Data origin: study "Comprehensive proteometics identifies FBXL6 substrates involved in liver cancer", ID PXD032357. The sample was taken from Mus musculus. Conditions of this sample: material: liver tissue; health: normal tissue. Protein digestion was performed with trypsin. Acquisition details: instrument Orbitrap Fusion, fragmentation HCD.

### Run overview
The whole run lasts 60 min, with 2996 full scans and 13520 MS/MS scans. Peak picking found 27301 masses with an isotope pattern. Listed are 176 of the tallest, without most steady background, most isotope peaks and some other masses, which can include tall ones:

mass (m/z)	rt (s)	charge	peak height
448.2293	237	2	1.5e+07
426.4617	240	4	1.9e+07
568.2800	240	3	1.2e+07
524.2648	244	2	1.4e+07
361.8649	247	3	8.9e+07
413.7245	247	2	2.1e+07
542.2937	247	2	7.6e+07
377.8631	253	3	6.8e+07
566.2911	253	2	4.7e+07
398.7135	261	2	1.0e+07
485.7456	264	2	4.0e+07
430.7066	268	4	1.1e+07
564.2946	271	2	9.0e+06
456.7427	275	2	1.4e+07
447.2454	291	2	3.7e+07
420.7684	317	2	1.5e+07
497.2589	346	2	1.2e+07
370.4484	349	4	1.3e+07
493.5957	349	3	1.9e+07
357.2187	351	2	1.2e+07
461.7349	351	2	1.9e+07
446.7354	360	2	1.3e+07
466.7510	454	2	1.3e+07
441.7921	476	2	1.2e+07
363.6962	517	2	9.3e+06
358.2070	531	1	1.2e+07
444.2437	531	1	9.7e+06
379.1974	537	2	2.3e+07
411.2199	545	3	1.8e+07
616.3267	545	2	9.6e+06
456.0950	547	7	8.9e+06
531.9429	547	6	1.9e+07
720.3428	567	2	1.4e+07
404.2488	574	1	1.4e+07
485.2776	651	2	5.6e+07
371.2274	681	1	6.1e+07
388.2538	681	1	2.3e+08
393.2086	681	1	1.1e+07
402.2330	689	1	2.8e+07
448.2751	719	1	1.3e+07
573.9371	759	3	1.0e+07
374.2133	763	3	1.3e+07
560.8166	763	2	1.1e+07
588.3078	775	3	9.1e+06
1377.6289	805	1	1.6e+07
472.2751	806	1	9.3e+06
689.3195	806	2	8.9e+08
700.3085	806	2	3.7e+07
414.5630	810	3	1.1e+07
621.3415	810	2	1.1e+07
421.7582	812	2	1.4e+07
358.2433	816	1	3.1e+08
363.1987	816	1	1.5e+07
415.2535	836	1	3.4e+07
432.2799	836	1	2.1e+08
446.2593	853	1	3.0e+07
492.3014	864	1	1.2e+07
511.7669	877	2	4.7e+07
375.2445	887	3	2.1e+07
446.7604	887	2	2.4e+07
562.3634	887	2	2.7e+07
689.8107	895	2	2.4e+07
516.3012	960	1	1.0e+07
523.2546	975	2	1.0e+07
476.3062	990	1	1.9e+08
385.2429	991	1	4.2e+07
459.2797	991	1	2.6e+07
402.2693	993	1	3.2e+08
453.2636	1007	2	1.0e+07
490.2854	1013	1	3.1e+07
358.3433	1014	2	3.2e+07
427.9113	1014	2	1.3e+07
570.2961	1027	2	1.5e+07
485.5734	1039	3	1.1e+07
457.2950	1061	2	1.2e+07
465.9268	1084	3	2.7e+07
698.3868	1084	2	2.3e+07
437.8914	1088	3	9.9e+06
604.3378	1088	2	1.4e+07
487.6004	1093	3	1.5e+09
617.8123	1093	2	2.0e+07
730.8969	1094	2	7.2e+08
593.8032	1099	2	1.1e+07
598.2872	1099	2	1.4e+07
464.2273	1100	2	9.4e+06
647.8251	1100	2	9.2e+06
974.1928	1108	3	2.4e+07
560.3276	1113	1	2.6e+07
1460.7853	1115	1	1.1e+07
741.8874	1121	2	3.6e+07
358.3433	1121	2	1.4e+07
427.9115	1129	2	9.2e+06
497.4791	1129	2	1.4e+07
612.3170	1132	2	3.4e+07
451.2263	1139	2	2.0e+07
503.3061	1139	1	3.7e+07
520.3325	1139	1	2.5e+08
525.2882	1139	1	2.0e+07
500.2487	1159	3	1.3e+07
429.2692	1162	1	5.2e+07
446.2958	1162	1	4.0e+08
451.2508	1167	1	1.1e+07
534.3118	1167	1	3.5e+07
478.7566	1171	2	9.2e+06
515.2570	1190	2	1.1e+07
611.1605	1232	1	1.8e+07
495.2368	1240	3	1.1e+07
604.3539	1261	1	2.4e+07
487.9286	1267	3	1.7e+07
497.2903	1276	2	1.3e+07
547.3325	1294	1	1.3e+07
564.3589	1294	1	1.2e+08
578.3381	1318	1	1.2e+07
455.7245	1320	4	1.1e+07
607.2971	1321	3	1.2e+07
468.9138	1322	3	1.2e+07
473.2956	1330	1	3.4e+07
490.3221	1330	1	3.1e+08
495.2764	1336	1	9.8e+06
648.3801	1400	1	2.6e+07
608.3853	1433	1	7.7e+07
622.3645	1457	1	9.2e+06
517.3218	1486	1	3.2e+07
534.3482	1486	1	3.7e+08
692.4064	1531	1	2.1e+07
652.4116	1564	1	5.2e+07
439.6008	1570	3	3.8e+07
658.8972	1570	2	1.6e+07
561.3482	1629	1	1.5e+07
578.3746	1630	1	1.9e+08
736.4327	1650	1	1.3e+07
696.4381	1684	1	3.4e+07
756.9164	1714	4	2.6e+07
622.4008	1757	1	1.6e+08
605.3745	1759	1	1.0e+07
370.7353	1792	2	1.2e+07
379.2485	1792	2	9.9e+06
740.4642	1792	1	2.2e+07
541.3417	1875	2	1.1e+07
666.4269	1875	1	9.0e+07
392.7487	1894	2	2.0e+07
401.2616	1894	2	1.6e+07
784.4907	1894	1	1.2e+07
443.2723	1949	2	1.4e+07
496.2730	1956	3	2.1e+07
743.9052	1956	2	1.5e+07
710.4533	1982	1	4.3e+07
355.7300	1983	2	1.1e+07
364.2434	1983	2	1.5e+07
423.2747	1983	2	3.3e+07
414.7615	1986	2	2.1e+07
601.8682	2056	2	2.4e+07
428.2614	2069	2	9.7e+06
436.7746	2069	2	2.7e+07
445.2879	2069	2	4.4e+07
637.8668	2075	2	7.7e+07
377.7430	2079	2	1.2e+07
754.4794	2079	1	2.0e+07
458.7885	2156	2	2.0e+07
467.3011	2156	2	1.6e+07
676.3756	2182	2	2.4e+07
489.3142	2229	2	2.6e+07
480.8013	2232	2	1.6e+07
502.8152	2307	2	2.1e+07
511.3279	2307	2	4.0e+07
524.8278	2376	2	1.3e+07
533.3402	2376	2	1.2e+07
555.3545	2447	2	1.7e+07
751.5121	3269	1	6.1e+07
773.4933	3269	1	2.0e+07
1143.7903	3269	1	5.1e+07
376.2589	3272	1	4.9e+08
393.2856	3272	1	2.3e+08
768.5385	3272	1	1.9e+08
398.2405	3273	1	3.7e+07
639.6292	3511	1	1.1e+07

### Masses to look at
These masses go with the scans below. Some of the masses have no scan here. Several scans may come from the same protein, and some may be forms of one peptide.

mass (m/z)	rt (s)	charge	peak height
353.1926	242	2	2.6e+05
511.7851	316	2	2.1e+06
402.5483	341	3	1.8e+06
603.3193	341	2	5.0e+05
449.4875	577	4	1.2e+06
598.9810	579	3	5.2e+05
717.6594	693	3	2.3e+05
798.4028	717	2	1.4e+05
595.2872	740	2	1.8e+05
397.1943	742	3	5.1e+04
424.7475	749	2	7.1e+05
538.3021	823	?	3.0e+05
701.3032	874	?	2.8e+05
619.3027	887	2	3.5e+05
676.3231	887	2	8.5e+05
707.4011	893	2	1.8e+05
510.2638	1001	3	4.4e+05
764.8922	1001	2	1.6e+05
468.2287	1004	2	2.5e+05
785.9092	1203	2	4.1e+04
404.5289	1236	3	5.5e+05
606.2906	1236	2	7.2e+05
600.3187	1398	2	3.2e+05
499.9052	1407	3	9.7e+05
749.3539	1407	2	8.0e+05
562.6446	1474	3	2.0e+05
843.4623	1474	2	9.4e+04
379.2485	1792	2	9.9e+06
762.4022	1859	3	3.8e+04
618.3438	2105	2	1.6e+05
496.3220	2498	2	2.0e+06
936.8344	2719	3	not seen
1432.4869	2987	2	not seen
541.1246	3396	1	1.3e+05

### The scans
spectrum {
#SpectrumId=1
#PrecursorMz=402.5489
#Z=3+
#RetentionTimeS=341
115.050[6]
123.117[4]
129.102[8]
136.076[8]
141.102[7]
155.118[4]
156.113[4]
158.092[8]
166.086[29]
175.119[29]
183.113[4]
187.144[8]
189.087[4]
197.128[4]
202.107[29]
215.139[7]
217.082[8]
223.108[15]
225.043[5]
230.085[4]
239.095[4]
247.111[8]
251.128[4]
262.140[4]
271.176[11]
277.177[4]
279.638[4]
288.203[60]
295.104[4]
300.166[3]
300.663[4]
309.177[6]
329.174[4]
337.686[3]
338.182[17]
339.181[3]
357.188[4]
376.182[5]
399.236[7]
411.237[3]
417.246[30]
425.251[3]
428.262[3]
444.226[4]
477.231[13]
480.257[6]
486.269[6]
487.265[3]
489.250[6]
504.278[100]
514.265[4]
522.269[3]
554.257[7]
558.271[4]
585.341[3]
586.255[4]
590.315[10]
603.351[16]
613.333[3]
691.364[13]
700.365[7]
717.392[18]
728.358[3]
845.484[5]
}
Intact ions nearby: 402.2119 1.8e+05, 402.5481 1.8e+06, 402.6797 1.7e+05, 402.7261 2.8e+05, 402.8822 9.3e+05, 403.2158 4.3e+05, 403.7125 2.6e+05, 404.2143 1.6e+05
Assigned peaks: 158.092 is y1-NH3+ | 175.119 is y1+ | 183.113 is b2-CH4SO+ | 189.087 is int SE-CO | 217.082 is int SE | 247.111 is b2+ | 271.176 is y2-NH3+ | 288.203 is y2+ | 357.188 is int K[GG]N | 399.236 is y3-H2O+ | 417.246 is y3+ | 425.251 is b3-CH4SO+ | 486.269 is y4-H2O+ | 489.250 is b3+ | 504.278 is y4+ | 585.341 is y5-H2O+ | 603.351 is y5+ | 700.365 is y6-NH3+ | 717.392 is y6+
Candidate: VM[Oxidation]K[GG]NVSEIR 0.99
Source protein: Cytochrome P450 2E1 (Cyp2e1, Q05421)

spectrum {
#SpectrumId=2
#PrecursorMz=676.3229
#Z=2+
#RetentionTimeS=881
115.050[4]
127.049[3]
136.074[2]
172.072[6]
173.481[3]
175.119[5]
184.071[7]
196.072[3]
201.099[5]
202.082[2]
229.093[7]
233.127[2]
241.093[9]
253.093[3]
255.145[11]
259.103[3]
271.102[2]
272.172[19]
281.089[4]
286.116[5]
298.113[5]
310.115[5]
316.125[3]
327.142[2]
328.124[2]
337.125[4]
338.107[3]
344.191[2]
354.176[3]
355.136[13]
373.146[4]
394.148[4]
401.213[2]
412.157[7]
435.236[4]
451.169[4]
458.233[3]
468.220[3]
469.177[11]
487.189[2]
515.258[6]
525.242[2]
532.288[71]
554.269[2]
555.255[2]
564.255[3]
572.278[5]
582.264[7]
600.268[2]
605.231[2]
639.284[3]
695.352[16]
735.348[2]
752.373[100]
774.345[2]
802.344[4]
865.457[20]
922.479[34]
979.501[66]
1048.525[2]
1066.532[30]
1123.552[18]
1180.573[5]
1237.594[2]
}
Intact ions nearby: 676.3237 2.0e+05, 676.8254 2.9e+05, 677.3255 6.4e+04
Assigned peaks: 115.050 is b2+ | 136.074 is imm. Y | 172.072 is b3+ | 175.119 is y1+ | 184.071 is int GGS-H2O | 201.099 is a4+ | 202.082 is int GGS | 229.093 is b4+ | 255.145 is y2-NH3+ | 259.103 is int GGGS | 272.172 is y2+ | 286.116 is b5+ | 355.136 is b6-H2O+ | 373.146 is b6+ | 412.157 is b7-H2O+ | 435.236 is y3+ | 469.177 is b8-H2O+ | 487.189 is b8+ | 515.258 is y4-NH3+ | 532.288 is y4+ | 572.278 is a9+ | 582.264 is b9-H2O+ | 600.268 is b9+ | 639.284 is b10-H2O+ | 695.352 is y5+ | 735.348 is y6-NH3+ | 752.373 is y6+ | 802.344 is b11-H2O+ | 865.457 is y7+ | 922.479 is y8+ | 979.501 is y9+ | 1048.525 is y10-H2O+ | 1066.532 is y10+ | 1123.552 is y11+ | 1180.573 is y12+ | 1237.594 is y13+
Candidate: GGGGGSGGIGYPYPR 0.99
Source protein: Heterogeneous nuclear ribonucleoprotein U (Hnrnpu, Q8VEK3)

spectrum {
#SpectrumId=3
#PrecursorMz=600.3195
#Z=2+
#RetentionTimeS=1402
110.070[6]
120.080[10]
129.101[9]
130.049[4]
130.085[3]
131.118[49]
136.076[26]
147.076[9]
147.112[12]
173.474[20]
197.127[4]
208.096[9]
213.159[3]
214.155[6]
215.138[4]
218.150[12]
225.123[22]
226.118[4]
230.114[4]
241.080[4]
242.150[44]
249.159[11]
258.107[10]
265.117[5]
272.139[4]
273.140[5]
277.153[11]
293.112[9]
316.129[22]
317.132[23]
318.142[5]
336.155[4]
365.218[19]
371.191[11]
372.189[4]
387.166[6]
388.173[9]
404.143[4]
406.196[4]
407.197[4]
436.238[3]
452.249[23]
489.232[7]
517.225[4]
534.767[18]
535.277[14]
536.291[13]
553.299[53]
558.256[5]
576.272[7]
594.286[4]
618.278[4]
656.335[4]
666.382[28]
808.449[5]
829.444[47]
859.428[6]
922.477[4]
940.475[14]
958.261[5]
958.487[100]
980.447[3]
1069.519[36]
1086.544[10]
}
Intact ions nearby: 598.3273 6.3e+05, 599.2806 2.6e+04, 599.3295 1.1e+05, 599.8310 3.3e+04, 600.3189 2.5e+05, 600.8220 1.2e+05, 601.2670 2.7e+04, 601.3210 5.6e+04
Assigned peaks: 120.080 is imm. F | 129.101 is y1-H2O+ | 130.085 is y1-NH3+ | 136.076 is imm. Y | 147.112 is y1+ | 197.127 is int IT-H2O | 214.155 is a2+ | 215.138 is int IT | 218.150 is y2+ | 225.123 is b2-NH3+ | 230.114 is int QE-CO | 242.150 is b2+ | 258.107 is int QE | 265.117 is int EY-CO | 277.153 is y5++ | 293.112 is int EY | 318.142 is int TSF-H2O | 336.155 is int TSF | 365.218 is y3+ | 371.191 is b3+ | 406.196 is int EYI | 452.249 is y4+ | 517.225 is b4-NH3+ | 534.767 is y9-H2O++ | 553.299 is y5+ | 666.382 is y6+ | 829.444 is y7+ | 940.475 is y8-H2O+ | 958.487 is y8+ | 1069.519 is y9-NH3+ | 1086.544 is y9+
Candidate: LQEYITSFAK 0.99
Source protein: Flavin-containing monooxygenase 3 (Fmo3, P97501)

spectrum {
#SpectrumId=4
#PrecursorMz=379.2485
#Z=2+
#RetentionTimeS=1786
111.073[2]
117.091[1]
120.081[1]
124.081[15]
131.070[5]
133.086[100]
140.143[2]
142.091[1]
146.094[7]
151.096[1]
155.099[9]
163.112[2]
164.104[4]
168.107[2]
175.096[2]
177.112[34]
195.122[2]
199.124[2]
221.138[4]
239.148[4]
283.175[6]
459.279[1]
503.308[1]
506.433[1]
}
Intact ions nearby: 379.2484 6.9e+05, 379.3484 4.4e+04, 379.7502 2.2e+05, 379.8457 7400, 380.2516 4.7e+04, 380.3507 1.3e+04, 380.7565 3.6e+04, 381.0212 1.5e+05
Assigned peaks: none made
Candidate: no confident match

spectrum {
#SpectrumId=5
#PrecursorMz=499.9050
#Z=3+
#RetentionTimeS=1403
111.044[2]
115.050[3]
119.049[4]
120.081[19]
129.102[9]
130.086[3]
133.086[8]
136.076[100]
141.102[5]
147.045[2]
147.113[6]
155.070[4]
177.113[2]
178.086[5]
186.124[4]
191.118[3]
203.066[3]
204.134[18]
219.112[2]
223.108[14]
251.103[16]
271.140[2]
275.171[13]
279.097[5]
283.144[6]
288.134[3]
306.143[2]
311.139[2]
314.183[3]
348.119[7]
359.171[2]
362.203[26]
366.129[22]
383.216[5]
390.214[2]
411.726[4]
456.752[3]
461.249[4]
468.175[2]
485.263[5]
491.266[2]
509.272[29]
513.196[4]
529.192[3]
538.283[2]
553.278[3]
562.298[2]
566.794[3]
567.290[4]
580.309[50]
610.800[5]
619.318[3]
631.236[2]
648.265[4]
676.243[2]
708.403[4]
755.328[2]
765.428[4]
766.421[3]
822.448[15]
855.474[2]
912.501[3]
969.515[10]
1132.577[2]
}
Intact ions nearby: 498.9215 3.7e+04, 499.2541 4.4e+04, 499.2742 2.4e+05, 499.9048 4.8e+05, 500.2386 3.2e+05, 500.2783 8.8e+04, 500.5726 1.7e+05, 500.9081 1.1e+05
Assigned peaks: 120.081 is imm. F | 129.102 is y1-H2O+ | 130.086 is y1-NH3+ | 136.076 is imm. Y | 147.113 is y1+ | 186.124 is y2-H2O+ | 191.118 is int AF-CO | 203.066 is int SD | 204.134 is y2+ | 219.112 is int AF | 223.108 is a2+ | 251.103 is b2+ | 275.171 is y3+ | 279.097 is int DY | 283.144 is int YF-CO | 288.134 is int AFS-H2O | 306.143 is int AFS | 311.139 is int YF | 314.183 is int K[GG]A | 348.119 is b3-H2O+ | 362.203 is y4+ | 366.129 is b3+ | 390.214 is int FK[GG] | 411.726 is y7++ | 461.249 is int FK[GG]A | 485.263 is y8++ | 491.266 is y5-H2O+ | 509.272 is y5+ | 513.196 is int SDYF | 529.192 is b4+ | 553.278 is int YFK[GG] | 562.298 is y6-H2O+ | 566.794 is y9++ | 580.309 is y6+ | 822.448 is y7+ | 969.515 is y8+ | 1132.577 is y9+
Candidate: YSDYFK[GG]AFSAGK 0.99
Source protein: Cytochrome P450 2E1 (Cyp2e1, Q05421)

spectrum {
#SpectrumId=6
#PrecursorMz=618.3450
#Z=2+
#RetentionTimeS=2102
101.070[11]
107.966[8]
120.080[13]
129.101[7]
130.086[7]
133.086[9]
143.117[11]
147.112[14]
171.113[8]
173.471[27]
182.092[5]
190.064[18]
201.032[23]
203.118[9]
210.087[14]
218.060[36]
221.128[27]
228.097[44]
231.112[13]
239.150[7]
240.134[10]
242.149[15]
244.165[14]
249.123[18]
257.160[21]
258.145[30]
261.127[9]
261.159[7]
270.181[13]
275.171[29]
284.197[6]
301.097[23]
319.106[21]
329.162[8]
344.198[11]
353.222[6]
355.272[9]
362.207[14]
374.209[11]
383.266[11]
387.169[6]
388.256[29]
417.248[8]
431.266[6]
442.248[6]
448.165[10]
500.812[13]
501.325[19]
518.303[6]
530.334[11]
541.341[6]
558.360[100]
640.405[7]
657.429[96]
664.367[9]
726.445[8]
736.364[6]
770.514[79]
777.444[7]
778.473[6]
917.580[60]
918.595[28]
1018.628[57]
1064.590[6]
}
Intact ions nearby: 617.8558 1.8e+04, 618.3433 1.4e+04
Assigned peaks: 101.070 is imm. Q | 120.080 is imm. F | 129.101 is y1-H2O+ | 130.086 is y1-NH3+ | 143.117 is int GL-CO | 147.112 is y1+ | 171.113 is int GL | 190.064 is a2+ | 218.060 is b2+ | 221.128 is int TF-CO | 231.112 is int TF-H2O | 242.149 is int IQ | 249.123 is int TF | 257.160 is y2-H2O+ | 258.145 is y2-NH3+ | 261.159 is int FL | 270.181 is int LVG | 275.171 is y2+ | 284.197 is int GLI | 301.097 is b3-H2O+ | 319.106 is b3+ | 344.198 is int TFL-H2O | 362.207 is int TFL | 383.266 is int LVGL | 388.256 is y3+ | 417.248 is int FLVG | 448.165 is b4-H2O+ | 500.812 is y9-H2O++ | 558.360 is y5+ | 640.405 is y6-NH3+ | 657.429 is y6+ | 770.514 is y7+ | 917.580 is y8+ | 1018.628 is y9+
Candidate: GC[Carbamidomethyl]TFLVGLIQK 0.99
Source protein: Calpain-2 catalytic subunit (Capn2, O08529)

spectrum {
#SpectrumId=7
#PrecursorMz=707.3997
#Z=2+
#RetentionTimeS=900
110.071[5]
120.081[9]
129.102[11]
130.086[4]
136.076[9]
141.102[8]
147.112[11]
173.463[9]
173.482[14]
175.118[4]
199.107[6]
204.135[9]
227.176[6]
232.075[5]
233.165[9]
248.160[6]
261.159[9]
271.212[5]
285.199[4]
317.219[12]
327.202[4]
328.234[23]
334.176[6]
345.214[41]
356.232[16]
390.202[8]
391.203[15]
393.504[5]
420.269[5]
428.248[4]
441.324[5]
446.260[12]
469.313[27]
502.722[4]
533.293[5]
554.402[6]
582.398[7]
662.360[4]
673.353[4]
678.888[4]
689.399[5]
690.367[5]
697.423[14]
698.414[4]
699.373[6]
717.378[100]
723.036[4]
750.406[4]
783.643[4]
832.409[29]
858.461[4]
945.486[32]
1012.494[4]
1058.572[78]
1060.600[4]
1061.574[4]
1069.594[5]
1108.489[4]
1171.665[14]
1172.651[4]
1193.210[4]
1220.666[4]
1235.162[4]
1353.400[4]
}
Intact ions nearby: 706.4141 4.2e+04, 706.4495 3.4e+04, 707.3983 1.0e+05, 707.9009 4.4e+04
Assigned peaks: 129.102 is y1-H2O+ | 130.086 is y1-NH3+ | 147.112 is y1+ | 199.107 is int TP | 227.176 is int LL | 248.160 is y2+ | 327.202 is y3-H2O+ | 328.234 is a2+ | 345.214 is y3+ | 356.232 is b2+ | 428.248 is y4-H2O+ | 446.260 is y4+ | 469.313 is b3+ | 533.293 is y5+ | 554.402 is a4+ | 582.398 is b4+ | 697.423 is b5+ | 699.373 is y7-H2O+ | 717.378 is y7+ | 832.409 is y8+ | 945.486 is y9+ | 1058.572 is y10+ | 1069.594 is b9+ | 1171.665 is y11+
Candidate: K[GG]LLLDPSSTPTK 0.99
Source protein: Ragulator complex protein LAMTOR1 (Lamtor1, Q9CQ22)

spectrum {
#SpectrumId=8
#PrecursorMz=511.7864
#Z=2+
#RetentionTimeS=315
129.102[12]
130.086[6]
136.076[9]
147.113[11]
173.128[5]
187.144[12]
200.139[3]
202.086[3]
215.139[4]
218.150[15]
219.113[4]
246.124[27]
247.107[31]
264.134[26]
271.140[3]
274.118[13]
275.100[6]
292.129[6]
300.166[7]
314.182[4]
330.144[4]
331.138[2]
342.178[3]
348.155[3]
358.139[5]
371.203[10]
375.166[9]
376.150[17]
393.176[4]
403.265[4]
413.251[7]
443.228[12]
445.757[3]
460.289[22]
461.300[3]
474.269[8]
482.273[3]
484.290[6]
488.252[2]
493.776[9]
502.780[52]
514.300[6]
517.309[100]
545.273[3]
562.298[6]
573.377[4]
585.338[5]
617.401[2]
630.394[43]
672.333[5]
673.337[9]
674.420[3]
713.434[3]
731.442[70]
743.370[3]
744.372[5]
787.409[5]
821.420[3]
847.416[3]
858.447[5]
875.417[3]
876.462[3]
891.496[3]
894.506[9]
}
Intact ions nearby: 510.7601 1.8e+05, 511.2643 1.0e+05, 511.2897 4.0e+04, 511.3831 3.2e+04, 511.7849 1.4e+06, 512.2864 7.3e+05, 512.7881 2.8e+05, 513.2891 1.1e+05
Assigned peaks: 129.102 is y1-H2O+ | 130.086 is y1-NH3+ | 136.076 is imm. Y | 147.113 is y1+ | 187.144 is int TL-CO | 200.139 is y2-H2O+ | 215.139 is int TL | 218.150 is y2+ | 264.134 is a2+ | 274.118 is b2-H2O+ | 275.100 is b2-NH3+ | 292.129 is b2+ | 300.166 is int GK[GG] | 314.182 is int K[GG]A | 371.203 is int GK[GG]A | 375.166 is b3-H2O+ | 376.150 is b3-NH3+ | 393.176 is b3+ | 413.251 is int LGK[GG] | 460.289 is y3+ | 484.290 is int LGK[GG]A | 488.252 is b4-H2O+ | 502.780 is precursor-H2O++ | 514.300 is int TLGK[GG] | 517.309 is y4+ | 545.273 is b5-H2O+ | 630.394 is y5+ | 713.434 is y6-H2O+ | 731.442 is y6+ | 787.409 is b6-H2O+ | 858.447 is b7-H2O+ | 876.462 is b7+ | 894.506 is y7+
Candidate: QYTLGK[GG]AK 0.99
Source protein: Cytochrome P450 2E1 (Cyp2e1, Q05421)

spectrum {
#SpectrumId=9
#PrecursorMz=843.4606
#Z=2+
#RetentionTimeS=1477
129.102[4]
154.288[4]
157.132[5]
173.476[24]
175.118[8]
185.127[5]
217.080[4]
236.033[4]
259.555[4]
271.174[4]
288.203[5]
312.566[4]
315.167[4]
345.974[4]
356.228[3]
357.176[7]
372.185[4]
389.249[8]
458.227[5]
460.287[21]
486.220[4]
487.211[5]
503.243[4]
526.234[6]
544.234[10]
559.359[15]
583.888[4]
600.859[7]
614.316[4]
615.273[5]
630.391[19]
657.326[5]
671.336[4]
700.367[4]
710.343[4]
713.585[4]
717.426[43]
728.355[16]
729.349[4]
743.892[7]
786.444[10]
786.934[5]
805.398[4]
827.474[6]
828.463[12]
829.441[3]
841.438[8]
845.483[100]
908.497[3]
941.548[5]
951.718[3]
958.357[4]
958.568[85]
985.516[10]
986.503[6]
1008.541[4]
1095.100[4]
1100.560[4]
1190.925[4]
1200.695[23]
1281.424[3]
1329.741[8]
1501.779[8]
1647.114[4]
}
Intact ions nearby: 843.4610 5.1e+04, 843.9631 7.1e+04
Assigned peaks: 157.132 is a2+ | 175.118 is y1+ | 185.127 is b2+ | 271.174 is y2-NH3+ | 288.203 is y2+ | 356.228 is int K[GG]I | 357.176 is b4+ | 372.185 is int EK[GG] | 389.249 is y3+ | 458.227 is a5+ | 460.287 is y4+ | 486.220 is b5+ | 487.211 is int DEK[GG] | 544.234 is int GDEK[GG] | 559.359 is y5+ | 600.859 is y10++ | 630.391 is y6+ | 710.343 is b6-H2O+ | 717.426 is y7+ | 728.355 is b6+ | 827.474 is y8-H2O+ | 828.463 is y8-NH3+ | 841.438 is b7+ | 845.483 is y8+ | 941.548 is y9-NH3+ | 958.568 is y9+ | 1200.695 is y10+ | 1329.741 is y11+ | 1501.779 is y13+
Candidate: LAGDEK[GG]IQSAVATLR 0.99
Source protein: Serine hydroxymethyltransferase, cytosolic (Shmt1, P50431)

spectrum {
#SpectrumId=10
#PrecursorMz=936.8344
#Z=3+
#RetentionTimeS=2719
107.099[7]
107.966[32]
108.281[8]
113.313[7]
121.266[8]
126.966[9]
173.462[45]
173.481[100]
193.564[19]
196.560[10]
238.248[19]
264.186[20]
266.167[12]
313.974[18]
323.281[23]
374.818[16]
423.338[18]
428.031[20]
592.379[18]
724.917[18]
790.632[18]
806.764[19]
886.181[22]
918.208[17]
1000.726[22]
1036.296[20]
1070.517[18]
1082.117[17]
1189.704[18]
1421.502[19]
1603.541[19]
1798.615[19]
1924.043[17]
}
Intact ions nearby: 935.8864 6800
Assigned peaks: none made
Candidate: no reliable match

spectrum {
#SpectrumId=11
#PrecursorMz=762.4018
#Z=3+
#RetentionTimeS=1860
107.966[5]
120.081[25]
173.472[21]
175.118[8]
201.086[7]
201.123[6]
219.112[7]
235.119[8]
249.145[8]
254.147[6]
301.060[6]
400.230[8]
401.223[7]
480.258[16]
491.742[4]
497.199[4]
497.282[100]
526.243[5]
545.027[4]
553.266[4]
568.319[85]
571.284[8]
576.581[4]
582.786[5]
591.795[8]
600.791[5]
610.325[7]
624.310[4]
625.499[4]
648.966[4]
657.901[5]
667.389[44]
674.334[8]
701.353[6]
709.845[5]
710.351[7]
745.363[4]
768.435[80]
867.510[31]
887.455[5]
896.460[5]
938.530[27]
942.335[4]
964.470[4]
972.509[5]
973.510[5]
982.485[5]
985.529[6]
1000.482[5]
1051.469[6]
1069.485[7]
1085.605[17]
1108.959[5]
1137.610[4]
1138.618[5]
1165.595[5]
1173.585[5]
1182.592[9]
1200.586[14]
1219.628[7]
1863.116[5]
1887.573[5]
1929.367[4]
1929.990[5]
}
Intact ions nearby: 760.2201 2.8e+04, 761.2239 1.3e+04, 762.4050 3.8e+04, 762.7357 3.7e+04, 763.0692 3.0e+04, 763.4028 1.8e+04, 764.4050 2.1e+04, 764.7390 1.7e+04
Assigned peaks: 120.081 is imm. F | 175.118 is y1+ | 201.086 is b2+ | 201.123 is int SL | 219.112 is int FA | 249.145 is y5++ | 400.230 is y4+ | 480.258 is y5-NH3+ | 491.742 is b10-H2O++ | 497.282 is y5+ | 553.266 is b5-H2O+ | 568.319 is y6+ | 571.284 is b5+ | 591.795 is b12-H2O++ | 600.791 is b12++ | 667.389 is y7+ | 674.334 is b13++ | 709.845 is b14++ | 710.351 is b14++ isotope | 768.435 is y8+ | 867.510 is y9+ | 938.530 is y10+ | 1000.482 is b10+ | 1069.485 is b11-H2O+ | 1085.605 is y11+ | 1182.592 is b12-H2O+ | 1200.586 is b12+
Candidate: EAAGK[GG]SSGPTSLFAVTVAPPGAR 0.99
Source protein: Heterogeneous nuclear ribonucleoprotein U (Hnrnpu, Q8VEK3)

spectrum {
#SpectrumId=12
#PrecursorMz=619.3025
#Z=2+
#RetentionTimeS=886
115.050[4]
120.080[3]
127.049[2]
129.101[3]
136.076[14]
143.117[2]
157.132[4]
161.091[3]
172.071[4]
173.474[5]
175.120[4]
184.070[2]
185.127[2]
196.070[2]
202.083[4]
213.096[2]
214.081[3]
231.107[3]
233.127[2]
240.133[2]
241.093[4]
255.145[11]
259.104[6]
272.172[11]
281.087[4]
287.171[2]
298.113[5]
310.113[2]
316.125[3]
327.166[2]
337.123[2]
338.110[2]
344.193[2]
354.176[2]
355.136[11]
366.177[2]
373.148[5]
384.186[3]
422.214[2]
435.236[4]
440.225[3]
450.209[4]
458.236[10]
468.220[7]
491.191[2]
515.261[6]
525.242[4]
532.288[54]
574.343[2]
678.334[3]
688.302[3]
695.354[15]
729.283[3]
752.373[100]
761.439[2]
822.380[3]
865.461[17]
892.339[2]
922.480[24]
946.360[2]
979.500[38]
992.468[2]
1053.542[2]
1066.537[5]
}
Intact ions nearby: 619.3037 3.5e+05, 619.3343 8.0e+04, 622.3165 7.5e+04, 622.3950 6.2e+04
Relative to scan 2, the neutral mass is about 114.04 Da lighter. The two peak together, so the shorter may have broken off the longer in the ion source. Shared peaks include scan 2's y3+, y4+, y5+, y6+, y7+, y8+, y9+ and y10+. Shifted by that mass: scan 2's b6+ to 259.104 (b4+ here), b8+ to 373.148 (b6+ here).
Assigned peaks: 115.050 is b2+ | 136.076 is imm. Y | 172.071 is b3+ | 175.120 is y1+ | 184.070 is int GGS-H2O | 202.083 is int GGS | 231.107 is a4+ | 241.093 is b4-H2O+ | 255.145 is y2-NH3+ | 259.104 is b4+ | 272.172 is y2+ | 298.113 is b5-H2O+ | 316.125 is b5+ | 355.136 is b6-H2O+ | 373.148 is b6+ | 435.236 is y3+ | 468.220 is b7-H2O+ | 515.261 is y4-NH3+ | 525.242 is b8-H2O+ | 532.288 is y4+ | 688.302 is b9-H2O+ | 695.354 is y5+ | 752.373 is y6+ | 865.461 is y7+ | 922.480 is y8+ | 979.500 is y9+ | 1066.537 is y10+
Candidate: GGGSGGIGYPYPR 0.99
Source protein: Heterogeneous nuclear ribonucleoprotein U (Hnrnpu, Q8VEK3)

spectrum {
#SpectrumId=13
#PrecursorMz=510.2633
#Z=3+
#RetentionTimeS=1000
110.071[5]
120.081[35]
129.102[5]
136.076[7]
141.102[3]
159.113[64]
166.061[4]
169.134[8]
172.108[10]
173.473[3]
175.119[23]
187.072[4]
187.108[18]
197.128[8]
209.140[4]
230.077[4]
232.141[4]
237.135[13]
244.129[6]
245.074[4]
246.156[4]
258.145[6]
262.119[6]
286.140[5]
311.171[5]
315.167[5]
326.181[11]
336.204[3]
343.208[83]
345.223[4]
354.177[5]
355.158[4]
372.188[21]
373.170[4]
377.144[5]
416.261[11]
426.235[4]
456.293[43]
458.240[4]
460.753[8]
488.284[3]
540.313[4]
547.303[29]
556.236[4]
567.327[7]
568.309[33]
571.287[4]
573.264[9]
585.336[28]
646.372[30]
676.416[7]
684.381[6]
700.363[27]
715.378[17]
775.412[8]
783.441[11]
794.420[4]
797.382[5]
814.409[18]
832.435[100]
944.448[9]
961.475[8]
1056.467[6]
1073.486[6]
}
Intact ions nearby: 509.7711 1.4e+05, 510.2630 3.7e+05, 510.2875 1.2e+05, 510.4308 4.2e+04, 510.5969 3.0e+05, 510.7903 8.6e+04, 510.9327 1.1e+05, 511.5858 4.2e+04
Assigned peaks: 120.081 is imm. F | 169.134 is int PV-CO | 172.108 is y3++ | 175.119 is y1+ | 197.128 is int PV | 230.077 is int ND | 246.156 is y2+ | 262.119 is int FN | 326.181 is y3-NH3+ | 343.208 is y3+ | 354.177 is b2-H2O+ | 355.158 is b2-NH3+ | 372.188 is b2+ | 377.144 is int FND | 456.293 is y4+ | 458.240 is int PVFN | 540.313 is a4+ | 567.327 is y5-H2O+ | 568.309 is b4+ | 573.264 is int PVFND | 585.336 is y5+ | 700.363 is y6+ | 715.378 is b5+ | 797.382 is y7-NH3+ | 814.409 is y7+ | 944.448 is b7+ | 961.475 is y8+ | 1056.467 is b8-NH3+ | 1073.486 is b8+
Candidate: K[GG]EPVFNDELPAR 0.99
Source protein: Flavin-containing monooxygenase 3 (Fmo3, P97501)

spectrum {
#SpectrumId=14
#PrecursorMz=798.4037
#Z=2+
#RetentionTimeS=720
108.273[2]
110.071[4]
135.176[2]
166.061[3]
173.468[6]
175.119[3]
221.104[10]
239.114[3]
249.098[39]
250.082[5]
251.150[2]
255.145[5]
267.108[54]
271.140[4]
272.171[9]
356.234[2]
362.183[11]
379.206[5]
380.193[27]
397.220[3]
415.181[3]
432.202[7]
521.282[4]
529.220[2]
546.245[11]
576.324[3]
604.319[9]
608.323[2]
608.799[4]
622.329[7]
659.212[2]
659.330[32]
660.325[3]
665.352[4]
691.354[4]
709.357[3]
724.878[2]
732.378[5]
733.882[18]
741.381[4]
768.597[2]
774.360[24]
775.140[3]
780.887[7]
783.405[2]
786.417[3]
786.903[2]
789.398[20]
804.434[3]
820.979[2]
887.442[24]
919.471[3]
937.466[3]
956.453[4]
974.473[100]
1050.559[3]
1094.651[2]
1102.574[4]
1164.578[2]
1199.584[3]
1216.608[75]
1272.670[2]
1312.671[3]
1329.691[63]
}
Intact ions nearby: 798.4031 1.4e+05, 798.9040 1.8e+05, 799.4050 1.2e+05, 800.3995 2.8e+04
Assigned peaks: 110.071 is imm. H | 175.119 is y1+ | 239.114 is a2+ | 249.098 is b2-H2O+ | 251.150 is int HL | 255.145 is y2-NH3+ | 267.108 is b2+ | 272.171 is y2+ | 362.183 is b3-H2O+ | 380.193 is b3+ | 415.181 is y3-NH3+ | 432.202 is y3+ | 529.220 is y4-NH3+ | 546.245 is y4+ | 604.319 is b4-H2O+ | 622.329 is b4+ | 659.330 is y5+ | 665.352 is y10++ | 691.354 is b5-H2O+ | 709.357 is b5+ | 724.878 is y11-H2O++ | 733.882 is y11++ | 774.360 is y6+ | 789.398 is precursor-H2O++ | 804.434 is b6-H2O+ | 887.442 is y7+ | 919.471 is b7-H2O+ | 937.466 is b7+ | 956.453 is y8-H2O+ | 974.473 is y8+ | 1050.559 is b8+ | 1199.584 is y9-NH3+ | 1216.608 is y9+ | 1312.671 is y10-NH3+ | 1329.691 is y10+
Candidate: EHLK[GG]SLDINC[Carbamidomethyl]PR 0.99
Source protein: Cytochrome P450 2E1 (Cyp2e1, Q05421)

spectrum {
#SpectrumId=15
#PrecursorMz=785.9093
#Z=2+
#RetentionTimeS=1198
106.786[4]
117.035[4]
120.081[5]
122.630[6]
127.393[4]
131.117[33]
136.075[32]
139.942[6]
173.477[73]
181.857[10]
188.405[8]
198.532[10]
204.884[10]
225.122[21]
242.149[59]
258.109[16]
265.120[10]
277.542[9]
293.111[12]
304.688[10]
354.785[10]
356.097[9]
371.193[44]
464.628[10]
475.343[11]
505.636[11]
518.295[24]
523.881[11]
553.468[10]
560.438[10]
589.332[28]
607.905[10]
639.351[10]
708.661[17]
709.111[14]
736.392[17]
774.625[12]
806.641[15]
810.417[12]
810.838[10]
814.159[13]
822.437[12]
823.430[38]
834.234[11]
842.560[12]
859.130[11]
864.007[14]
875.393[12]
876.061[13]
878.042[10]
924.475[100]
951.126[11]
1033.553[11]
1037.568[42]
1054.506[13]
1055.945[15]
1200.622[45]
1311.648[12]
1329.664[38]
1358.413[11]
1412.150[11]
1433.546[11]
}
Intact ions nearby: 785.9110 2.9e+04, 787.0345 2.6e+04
Relative to scan 3, this peptide measures about 371.18 Da heavier. Recurring here: that scan's b2+ and b3+. Shifted by that mass: that scan's y1+ to 518.295 (y3+ here), y2+ to 589.332 (y4+ here), y3+ to 736.392 (y5+ here), y4+ to 823.430 (y6+ here), y5+ to 924.475 (y7+ here).
Assigned peaks: 120.081 is imm. F | 136.075 is imm. Y | 225.122 is b2-NH3+ | 242.149 is b2+ | 258.109 is int QE | 265.120 is int EY-CO | 293.111 is int EY | 371.193 is b3+ | 518.295 is y3+ | 589.332 is y4+ | 736.392 is y5+ | 823.430 is y6+ | 924.475 is y7+ | 1037.568 is y8+ | 1200.622 is y9+ | 1311.648 is y10-H2O+ | 1329.664 is y10+
Candidate: LQEYITSFAK[GG]EK 0.60; else LQEYITSFAKEK[GG] 0.35
Source protein: Flavin-containing monooxygenase 3 (Fmo3, P97501)

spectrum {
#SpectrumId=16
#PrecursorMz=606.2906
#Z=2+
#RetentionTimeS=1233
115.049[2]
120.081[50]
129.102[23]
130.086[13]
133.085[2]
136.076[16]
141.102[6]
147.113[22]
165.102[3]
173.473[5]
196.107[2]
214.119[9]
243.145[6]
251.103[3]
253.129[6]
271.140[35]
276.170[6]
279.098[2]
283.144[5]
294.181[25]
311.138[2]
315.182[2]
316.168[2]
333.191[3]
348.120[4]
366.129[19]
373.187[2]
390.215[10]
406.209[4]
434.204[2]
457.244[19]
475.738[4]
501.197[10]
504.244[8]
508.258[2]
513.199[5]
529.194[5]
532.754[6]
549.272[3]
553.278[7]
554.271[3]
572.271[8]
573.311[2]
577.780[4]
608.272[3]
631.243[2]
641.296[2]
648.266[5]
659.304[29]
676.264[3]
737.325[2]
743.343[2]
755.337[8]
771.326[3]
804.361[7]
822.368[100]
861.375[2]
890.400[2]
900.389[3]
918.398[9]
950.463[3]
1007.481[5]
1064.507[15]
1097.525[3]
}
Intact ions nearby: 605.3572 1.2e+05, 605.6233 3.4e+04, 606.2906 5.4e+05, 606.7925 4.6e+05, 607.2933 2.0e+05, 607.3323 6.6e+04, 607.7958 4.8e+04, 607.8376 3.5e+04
Assigned peaks: 120.081 is imm. F | 129.102 is y1-H2O+ | 130.086 is y1-NH3+ | 136.076 is imm. Y | 147.113 is y1+ | 251.103 is int YS | 276.170 is y2-H2O+ | 279.098 is int DY | 283.144 is int YF-CO | 294.181 is y2+ | 311.138 is int YF | 348.120 is int YSD-H2O | 366.129 is int YSD | 373.187 is b2-NH3+ | 390.215 is b2+ | 406.209 is int K[GG]Y | 457.244 is y3+ | 513.199 is int SDYF | 529.194 is int YSDY | 532.754 is y7++ | 553.278 is b3+ | 572.271 is y4+ | 608.272 is int K[GG]YSD | 641.296 is y5-H2O+ | 659.304 is y5+ | 737.325 is b5-H2O+ | 755.337 is b5+ | 804.361 is y6-H2O+ | 822.368 is y6+ | 890.400 is a6+ | 900.389 is b6-H2O+ | 918.398 is b6+ | 1064.507 is y7+
Candidate: FK[GG]YSDYFK 0.99
Source protein: Cytochrome P450 2E1 (Cyp2e1, Q05421)

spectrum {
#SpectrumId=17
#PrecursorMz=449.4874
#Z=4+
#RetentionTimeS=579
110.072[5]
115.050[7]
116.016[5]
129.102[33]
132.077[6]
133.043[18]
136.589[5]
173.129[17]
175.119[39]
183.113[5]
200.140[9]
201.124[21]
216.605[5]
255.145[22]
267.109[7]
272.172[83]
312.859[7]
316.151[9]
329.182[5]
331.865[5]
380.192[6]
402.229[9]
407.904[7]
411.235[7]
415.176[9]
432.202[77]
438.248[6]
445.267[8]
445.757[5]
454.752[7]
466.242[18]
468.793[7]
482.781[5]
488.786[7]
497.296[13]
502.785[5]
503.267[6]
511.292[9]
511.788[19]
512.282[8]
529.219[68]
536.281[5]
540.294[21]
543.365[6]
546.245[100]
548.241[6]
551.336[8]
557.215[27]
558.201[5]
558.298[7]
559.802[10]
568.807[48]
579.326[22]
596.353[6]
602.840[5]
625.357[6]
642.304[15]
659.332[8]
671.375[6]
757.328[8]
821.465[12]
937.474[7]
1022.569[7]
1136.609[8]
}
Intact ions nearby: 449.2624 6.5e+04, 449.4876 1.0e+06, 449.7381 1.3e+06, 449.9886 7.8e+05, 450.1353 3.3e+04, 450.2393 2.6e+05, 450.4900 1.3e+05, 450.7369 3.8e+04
Against scan 14, this peptide measures about 199.13 Da heavier. Recurring here: that scan's y1+, y2+, y3+, y4+ and y5+. Moved by the same mass: scan 14's b2+ to 466.242 (b4+ here), b3+ to 579.326 (b5+ here), b4+ to 821.465 (b6+ here), b7+ to 1136.609 (b9+ here).
Assigned peaks: 110.072 is imm. H | 133.043 is imm. C(cam) | 136.589 is y2++ | 173.129 is int SL-CO | 175.119 is y1+ | 183.113 is b2-NH3+ | 200.140 is b2+ | 201.124 is int SL | 216.605 is y3++ | 255.145 is y2-NH3+ | 267.109 is int EH | 272.172 is y2+ | 316.151 is int SLD | 329.182 is b3+ | 380.192 is int EHL | 402.229 is b6-H2O++ | 411.235 is b6++ | 415.176 is y3-NH3+ | 432.202 is y3+ | 438.248 is a4+ | 454.752 is b7++ | 466.242 is b4+ | 502.785 is b8-NH3++ | 511.292 is b8++ | 529.219 is y4-NH3+ | 546.245 is y4+ | 559.802 is b9-H2O++ | 568.807 is b9++ | 579.326 is b5+ | 642.304 is y5-NH3+ | 659.332 is y5+ | 757.328 is y6-NH3+ | 821.465 is b6+ | 1136.609 is b9+
Candidate: AKEHLK[GG]SLDINC[Carbamidomethyl]PR 0.98
Source protein: Cytochrome P450 2E1 (Cyp2e1, Q05421)

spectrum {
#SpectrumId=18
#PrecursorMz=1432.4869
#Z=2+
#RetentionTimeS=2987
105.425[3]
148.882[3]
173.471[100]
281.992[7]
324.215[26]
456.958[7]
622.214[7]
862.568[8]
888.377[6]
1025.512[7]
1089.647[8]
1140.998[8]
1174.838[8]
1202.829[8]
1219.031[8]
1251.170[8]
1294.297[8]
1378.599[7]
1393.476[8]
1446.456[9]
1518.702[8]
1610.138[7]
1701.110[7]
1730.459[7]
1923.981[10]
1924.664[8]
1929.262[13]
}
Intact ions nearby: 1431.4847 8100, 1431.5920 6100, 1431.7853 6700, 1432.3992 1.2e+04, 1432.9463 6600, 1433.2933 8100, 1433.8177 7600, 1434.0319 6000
Assigned peaks: none made
Candidate: unassigned

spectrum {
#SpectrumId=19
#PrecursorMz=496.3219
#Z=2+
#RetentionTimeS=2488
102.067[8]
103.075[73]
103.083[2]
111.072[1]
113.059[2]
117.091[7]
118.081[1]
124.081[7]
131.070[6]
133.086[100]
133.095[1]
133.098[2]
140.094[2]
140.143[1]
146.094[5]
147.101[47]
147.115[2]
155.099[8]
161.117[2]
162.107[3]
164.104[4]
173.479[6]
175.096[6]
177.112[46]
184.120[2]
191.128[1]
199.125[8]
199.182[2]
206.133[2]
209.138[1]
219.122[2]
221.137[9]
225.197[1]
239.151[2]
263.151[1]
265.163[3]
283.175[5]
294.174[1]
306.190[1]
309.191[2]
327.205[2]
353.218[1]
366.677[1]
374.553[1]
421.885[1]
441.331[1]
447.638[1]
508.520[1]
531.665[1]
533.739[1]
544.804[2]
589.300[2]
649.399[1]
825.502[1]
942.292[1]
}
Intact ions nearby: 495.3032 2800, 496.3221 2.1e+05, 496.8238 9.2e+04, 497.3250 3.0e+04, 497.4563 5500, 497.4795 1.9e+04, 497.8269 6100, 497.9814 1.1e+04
Assigned peaks: none made
Candidate: no peptide assigned

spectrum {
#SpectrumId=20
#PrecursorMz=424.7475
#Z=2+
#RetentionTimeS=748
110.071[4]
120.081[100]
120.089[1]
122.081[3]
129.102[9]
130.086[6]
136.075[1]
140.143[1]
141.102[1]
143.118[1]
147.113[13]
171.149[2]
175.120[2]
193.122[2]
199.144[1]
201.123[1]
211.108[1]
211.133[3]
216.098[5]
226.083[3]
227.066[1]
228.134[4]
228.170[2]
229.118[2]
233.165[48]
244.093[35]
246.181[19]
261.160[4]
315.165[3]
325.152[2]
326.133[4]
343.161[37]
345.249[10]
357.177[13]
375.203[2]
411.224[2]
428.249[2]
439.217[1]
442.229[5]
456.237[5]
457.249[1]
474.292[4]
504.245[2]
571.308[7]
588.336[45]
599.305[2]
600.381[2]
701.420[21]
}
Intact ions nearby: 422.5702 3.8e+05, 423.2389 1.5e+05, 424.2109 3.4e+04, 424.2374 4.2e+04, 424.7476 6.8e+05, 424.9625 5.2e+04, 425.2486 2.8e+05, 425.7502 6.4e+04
Assigned peaks: 120.081 is imm. F | 129.102 is y1-H2O+ | 130.086 is y1-NH3+ | 147.113 is y1+ | 171.149 is int VV-CO | 199.144 is int VV | 201.123 is int EV-CO | 211.108 is int EV-H2O | 216.098 is int NE-CO | 226.083 is int NE-H2O | 228.134 is int IN | 228.170 is y2-H2O+ | 229.118 is int EV | 233.165 is a2+ | 244.093 is int NE | 246.181 is y2+ | 261.160 is b2+ | 325.152 is int NEV-H2O | 343.161 is int NEV | 345.249 is y3+ | 357.177 is int INE | 375.203 is b3+ | 442.229 is int NEVV | 474.292 is y4+ | 504.245 is b4+ | 571.308 is y5-NH3+ | 588.336 is y5+ | 701.420 is y6+
Candidate: FINEVVK 0.99
Source protein: 4-trimethylaminobutyraldehyde dehydrogenase (Aldh9a1, Q9JLJ2)

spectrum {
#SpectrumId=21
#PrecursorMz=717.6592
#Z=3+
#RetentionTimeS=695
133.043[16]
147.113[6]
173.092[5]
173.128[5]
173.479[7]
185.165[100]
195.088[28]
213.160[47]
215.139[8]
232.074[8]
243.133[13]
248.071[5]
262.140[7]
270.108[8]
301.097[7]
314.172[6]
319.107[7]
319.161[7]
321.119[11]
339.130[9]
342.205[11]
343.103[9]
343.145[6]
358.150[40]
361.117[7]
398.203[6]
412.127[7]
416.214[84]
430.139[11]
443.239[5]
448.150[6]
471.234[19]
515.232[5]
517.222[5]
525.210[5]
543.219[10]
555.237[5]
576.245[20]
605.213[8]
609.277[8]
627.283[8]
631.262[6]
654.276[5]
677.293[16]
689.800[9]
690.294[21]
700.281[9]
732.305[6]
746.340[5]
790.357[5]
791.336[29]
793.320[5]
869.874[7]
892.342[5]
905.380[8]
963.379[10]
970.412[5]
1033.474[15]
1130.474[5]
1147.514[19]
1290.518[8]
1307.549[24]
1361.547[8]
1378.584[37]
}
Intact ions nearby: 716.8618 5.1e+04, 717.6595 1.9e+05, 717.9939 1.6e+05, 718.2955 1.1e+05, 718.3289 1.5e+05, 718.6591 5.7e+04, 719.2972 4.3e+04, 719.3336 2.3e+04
Assigned peaks: 133.043 is imm. C(cam) | 147.113 is y1+ | 185.165 is a2+ | 213.160 is b2+ | 215.139 is int LE-CO | 232.074 is int AC[Carbamidomethyl] | 243.133 is int LE | 248.071 is int C[Carbamidomethyl]S | 262.140 is y2+ | 270.108 is int PGD | 301.097 is int AC[Carbamidomethyl]S-H2O | 314.172 is int LEA | 319.107 is int AC[Carbamidomethyl]S | 319.161 is y3+ | 342.205 is b3+ | 361.117 is int EAC[Carbamidomethyl] | 398.203 is y4-H2O+ | 416.214 is y4+ | 430.139 is int C[Carbamidomethyl]PGD | 448.150 is int EAC[Carbamidomethyl]S | 471.234 is int NK[GG]N | 517.222 is int C[Carbamidomethyl]NK[GG] | 576.245 is y5+ | 631.262 is int C[Carbamidomethyl]NK[GG]N | 654.276 is y10++ | 677.293 is y6+ | 689.800 is y11++ | 746.340 is y12++ | 791.336 is y7+ | 869.874 is y14++ | 905.380 is y15++ | 1033.474 is y8+ | 1147.514 is y9+ | 1290.518 is y10-NH3+ | 1307.549 is y10+ | 1361.547 is y11-NH3+ | 1378.584 is y11+
Candidate: VLEAC[Carbamidomethyl]SIAC[Carbamidomethyl]NK[GG]NTC[Carbamidomethyl]PGDK 0.99
Source protein: Serine hydroxymethyltransferase, cytosolic (Shmt1, P50431)

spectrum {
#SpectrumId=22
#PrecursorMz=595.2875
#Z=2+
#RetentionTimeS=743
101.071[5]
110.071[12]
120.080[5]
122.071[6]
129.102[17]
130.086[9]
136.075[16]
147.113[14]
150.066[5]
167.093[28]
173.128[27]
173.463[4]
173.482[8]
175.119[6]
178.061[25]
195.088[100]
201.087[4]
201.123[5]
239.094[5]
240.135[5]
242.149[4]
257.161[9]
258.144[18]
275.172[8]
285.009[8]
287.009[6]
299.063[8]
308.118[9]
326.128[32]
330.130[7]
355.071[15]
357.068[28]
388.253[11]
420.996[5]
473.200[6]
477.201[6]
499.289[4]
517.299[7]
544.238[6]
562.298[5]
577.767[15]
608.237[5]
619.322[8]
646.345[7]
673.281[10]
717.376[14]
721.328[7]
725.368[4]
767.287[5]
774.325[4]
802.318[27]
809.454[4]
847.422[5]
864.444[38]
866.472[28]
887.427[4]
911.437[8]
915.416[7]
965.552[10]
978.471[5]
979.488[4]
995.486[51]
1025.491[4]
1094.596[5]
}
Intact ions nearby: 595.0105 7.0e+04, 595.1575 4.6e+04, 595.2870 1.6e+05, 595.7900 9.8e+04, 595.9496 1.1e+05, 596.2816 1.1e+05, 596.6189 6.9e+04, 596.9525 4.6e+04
Assigned peaks: 101.071 is imm. Q | 110.071 is imm. H | 120.080 is imm. F | 129.102 is y1-H2O+ | 130.086 is y1-NH3+ | 147.113 is y1+ | 167.093 is a2+ | 195.088 is b2+ | 201.087 is int AE | 242.149 is int LQ | 257.161 is y2-H2O+ | 258.144 is y2-NH3+ | 275.172 is y2+ | 308.118 is b3-H2O+ | 326.128 is b3+ | 330.130 is int AEE | 388.253 is y3+ | 473.200 is b4+ | 477.201 is int FAEE | 499.289 is y4-H2O+ | 517.299 is y4+ | 544.238 is b5+ | 646.345 is y5+ | 673.281 is b6+ | 717.376 is y6+ | 774.325 is a7+ | 802.318 is b7+ | 847.422 is y7-NH3+ | 864.444 is y7+ | 915.416 is b8+ | 978.471 is y8-NH3+ | 995.486 is y8+
Candidate: GHMFAEELQK 0.99
Source protein: Corrinoid adenosyltransferase MMAB (Mmab, Q9D273)

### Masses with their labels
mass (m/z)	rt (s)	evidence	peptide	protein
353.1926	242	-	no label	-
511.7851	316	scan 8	QYTLGK[GG]AK	Cyp2e1
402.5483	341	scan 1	VM[Oxidation]K[GG]NVSEIR	Cyp2e1
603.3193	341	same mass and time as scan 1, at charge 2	VM[Oxidation]K[GG]NVSEIR	Cyp2e1
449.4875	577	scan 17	AKEHLK[GG]SLDINC[Carbamidomethyl]PR	Cyp2e1
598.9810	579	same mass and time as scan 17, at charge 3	AKEHLK[GG]SLDINC[Carbamidomethyl]PR	Cyp2e1
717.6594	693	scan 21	VLEAC[Carbamidomethyl]SIAC[Carbamidomethyl]NK[GG]NTC[Carbamidomethyl]PGDK	Shmt1
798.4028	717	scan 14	EHLK[GG]SLDINC[Carbamidomethyl]PR	Cyp2e1
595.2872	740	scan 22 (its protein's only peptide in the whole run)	GHMFAEELQK	Mmab (rests on one peptide)
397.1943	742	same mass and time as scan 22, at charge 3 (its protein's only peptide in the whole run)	GHMFAEELQK	Mmab (rests on one peptide)
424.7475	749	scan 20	FINEVVK	Aldh9a1
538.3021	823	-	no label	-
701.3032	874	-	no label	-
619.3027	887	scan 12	GGGSGGIGYPYPR	Hnrnpu
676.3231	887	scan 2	GGGGGSGGIGYPYPR	Hnrnpu
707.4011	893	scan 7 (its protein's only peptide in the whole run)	K[GG]LLLDPSSTPTK	Lamtor1 (rests on one peptide)
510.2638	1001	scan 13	K[GG]EPVFNDELPAR	Fmo3
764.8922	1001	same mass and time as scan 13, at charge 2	K[GG]EPVFNDELPAR	Fmo3
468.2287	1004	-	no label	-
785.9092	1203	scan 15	LQEYITSFAK[GG]EK (site uncertain)	Fmo3
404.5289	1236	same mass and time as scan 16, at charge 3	FK[GG]YSDYFK	Cyp2e1
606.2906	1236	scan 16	FK[GG]YSDYFK	Cyp2e1
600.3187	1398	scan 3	LQEYITSFAK	Fmo3
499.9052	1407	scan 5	YSDYFK[GG]AFSAGK	Cyp2e1
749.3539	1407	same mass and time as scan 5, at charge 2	YSDYFK[GG]AFSAGK	Cyp2e1
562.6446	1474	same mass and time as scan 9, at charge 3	LAGDEK[GG]IQSAVATLR	Shmt1
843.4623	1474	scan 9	LAGDEK[GG]IQSAVATLR	Shmt1
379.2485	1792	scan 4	probably a PEG-type polymer or detergent, in a series 44.026 Da apart in neutral mass	-
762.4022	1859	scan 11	EAAGK[GG]SSGPTSLFAVTVAPPGAR	Hnrnpu
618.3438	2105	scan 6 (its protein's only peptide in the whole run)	GC[Carbamidomethyl]TFLVGLIQK	Capn2 (rests on one peptide)
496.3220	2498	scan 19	probably a PEG-type polymer or detergent, in a series 44.026 Da apart in neutral mass	-
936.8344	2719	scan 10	no label	-
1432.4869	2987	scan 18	no label	-
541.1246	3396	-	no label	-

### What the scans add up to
- Scans 1, 5, 8, 14, 16 and 17: 6 peptides of Cytochrome P450 2E1 (Cyp2e1, Q05421). These scans cover residues 235-263 and 421-434 of its 493 residues.
- Scans 2, 11 and 12: 3 peptides of Heterogeneous nuclear ribonucleoprotein U (Hnrnpu, Q8VEK3). These scans cover residues 177-199 and 716-730 of its 800 residues.
- Scans 3, 13 and 15: 3 peptides of Flavin-containing monooxygenase 3 (Fmo3, P97501). These scans cover residues 87-98 and 280-291 of its 534 residues.
- Scans 9 and 21: 2 peptides of Serine hydroxymethyltransferase, cytosolic (Shmt1, P50431). These scans cover residues 370-387 and 446-460 of its 478 residues.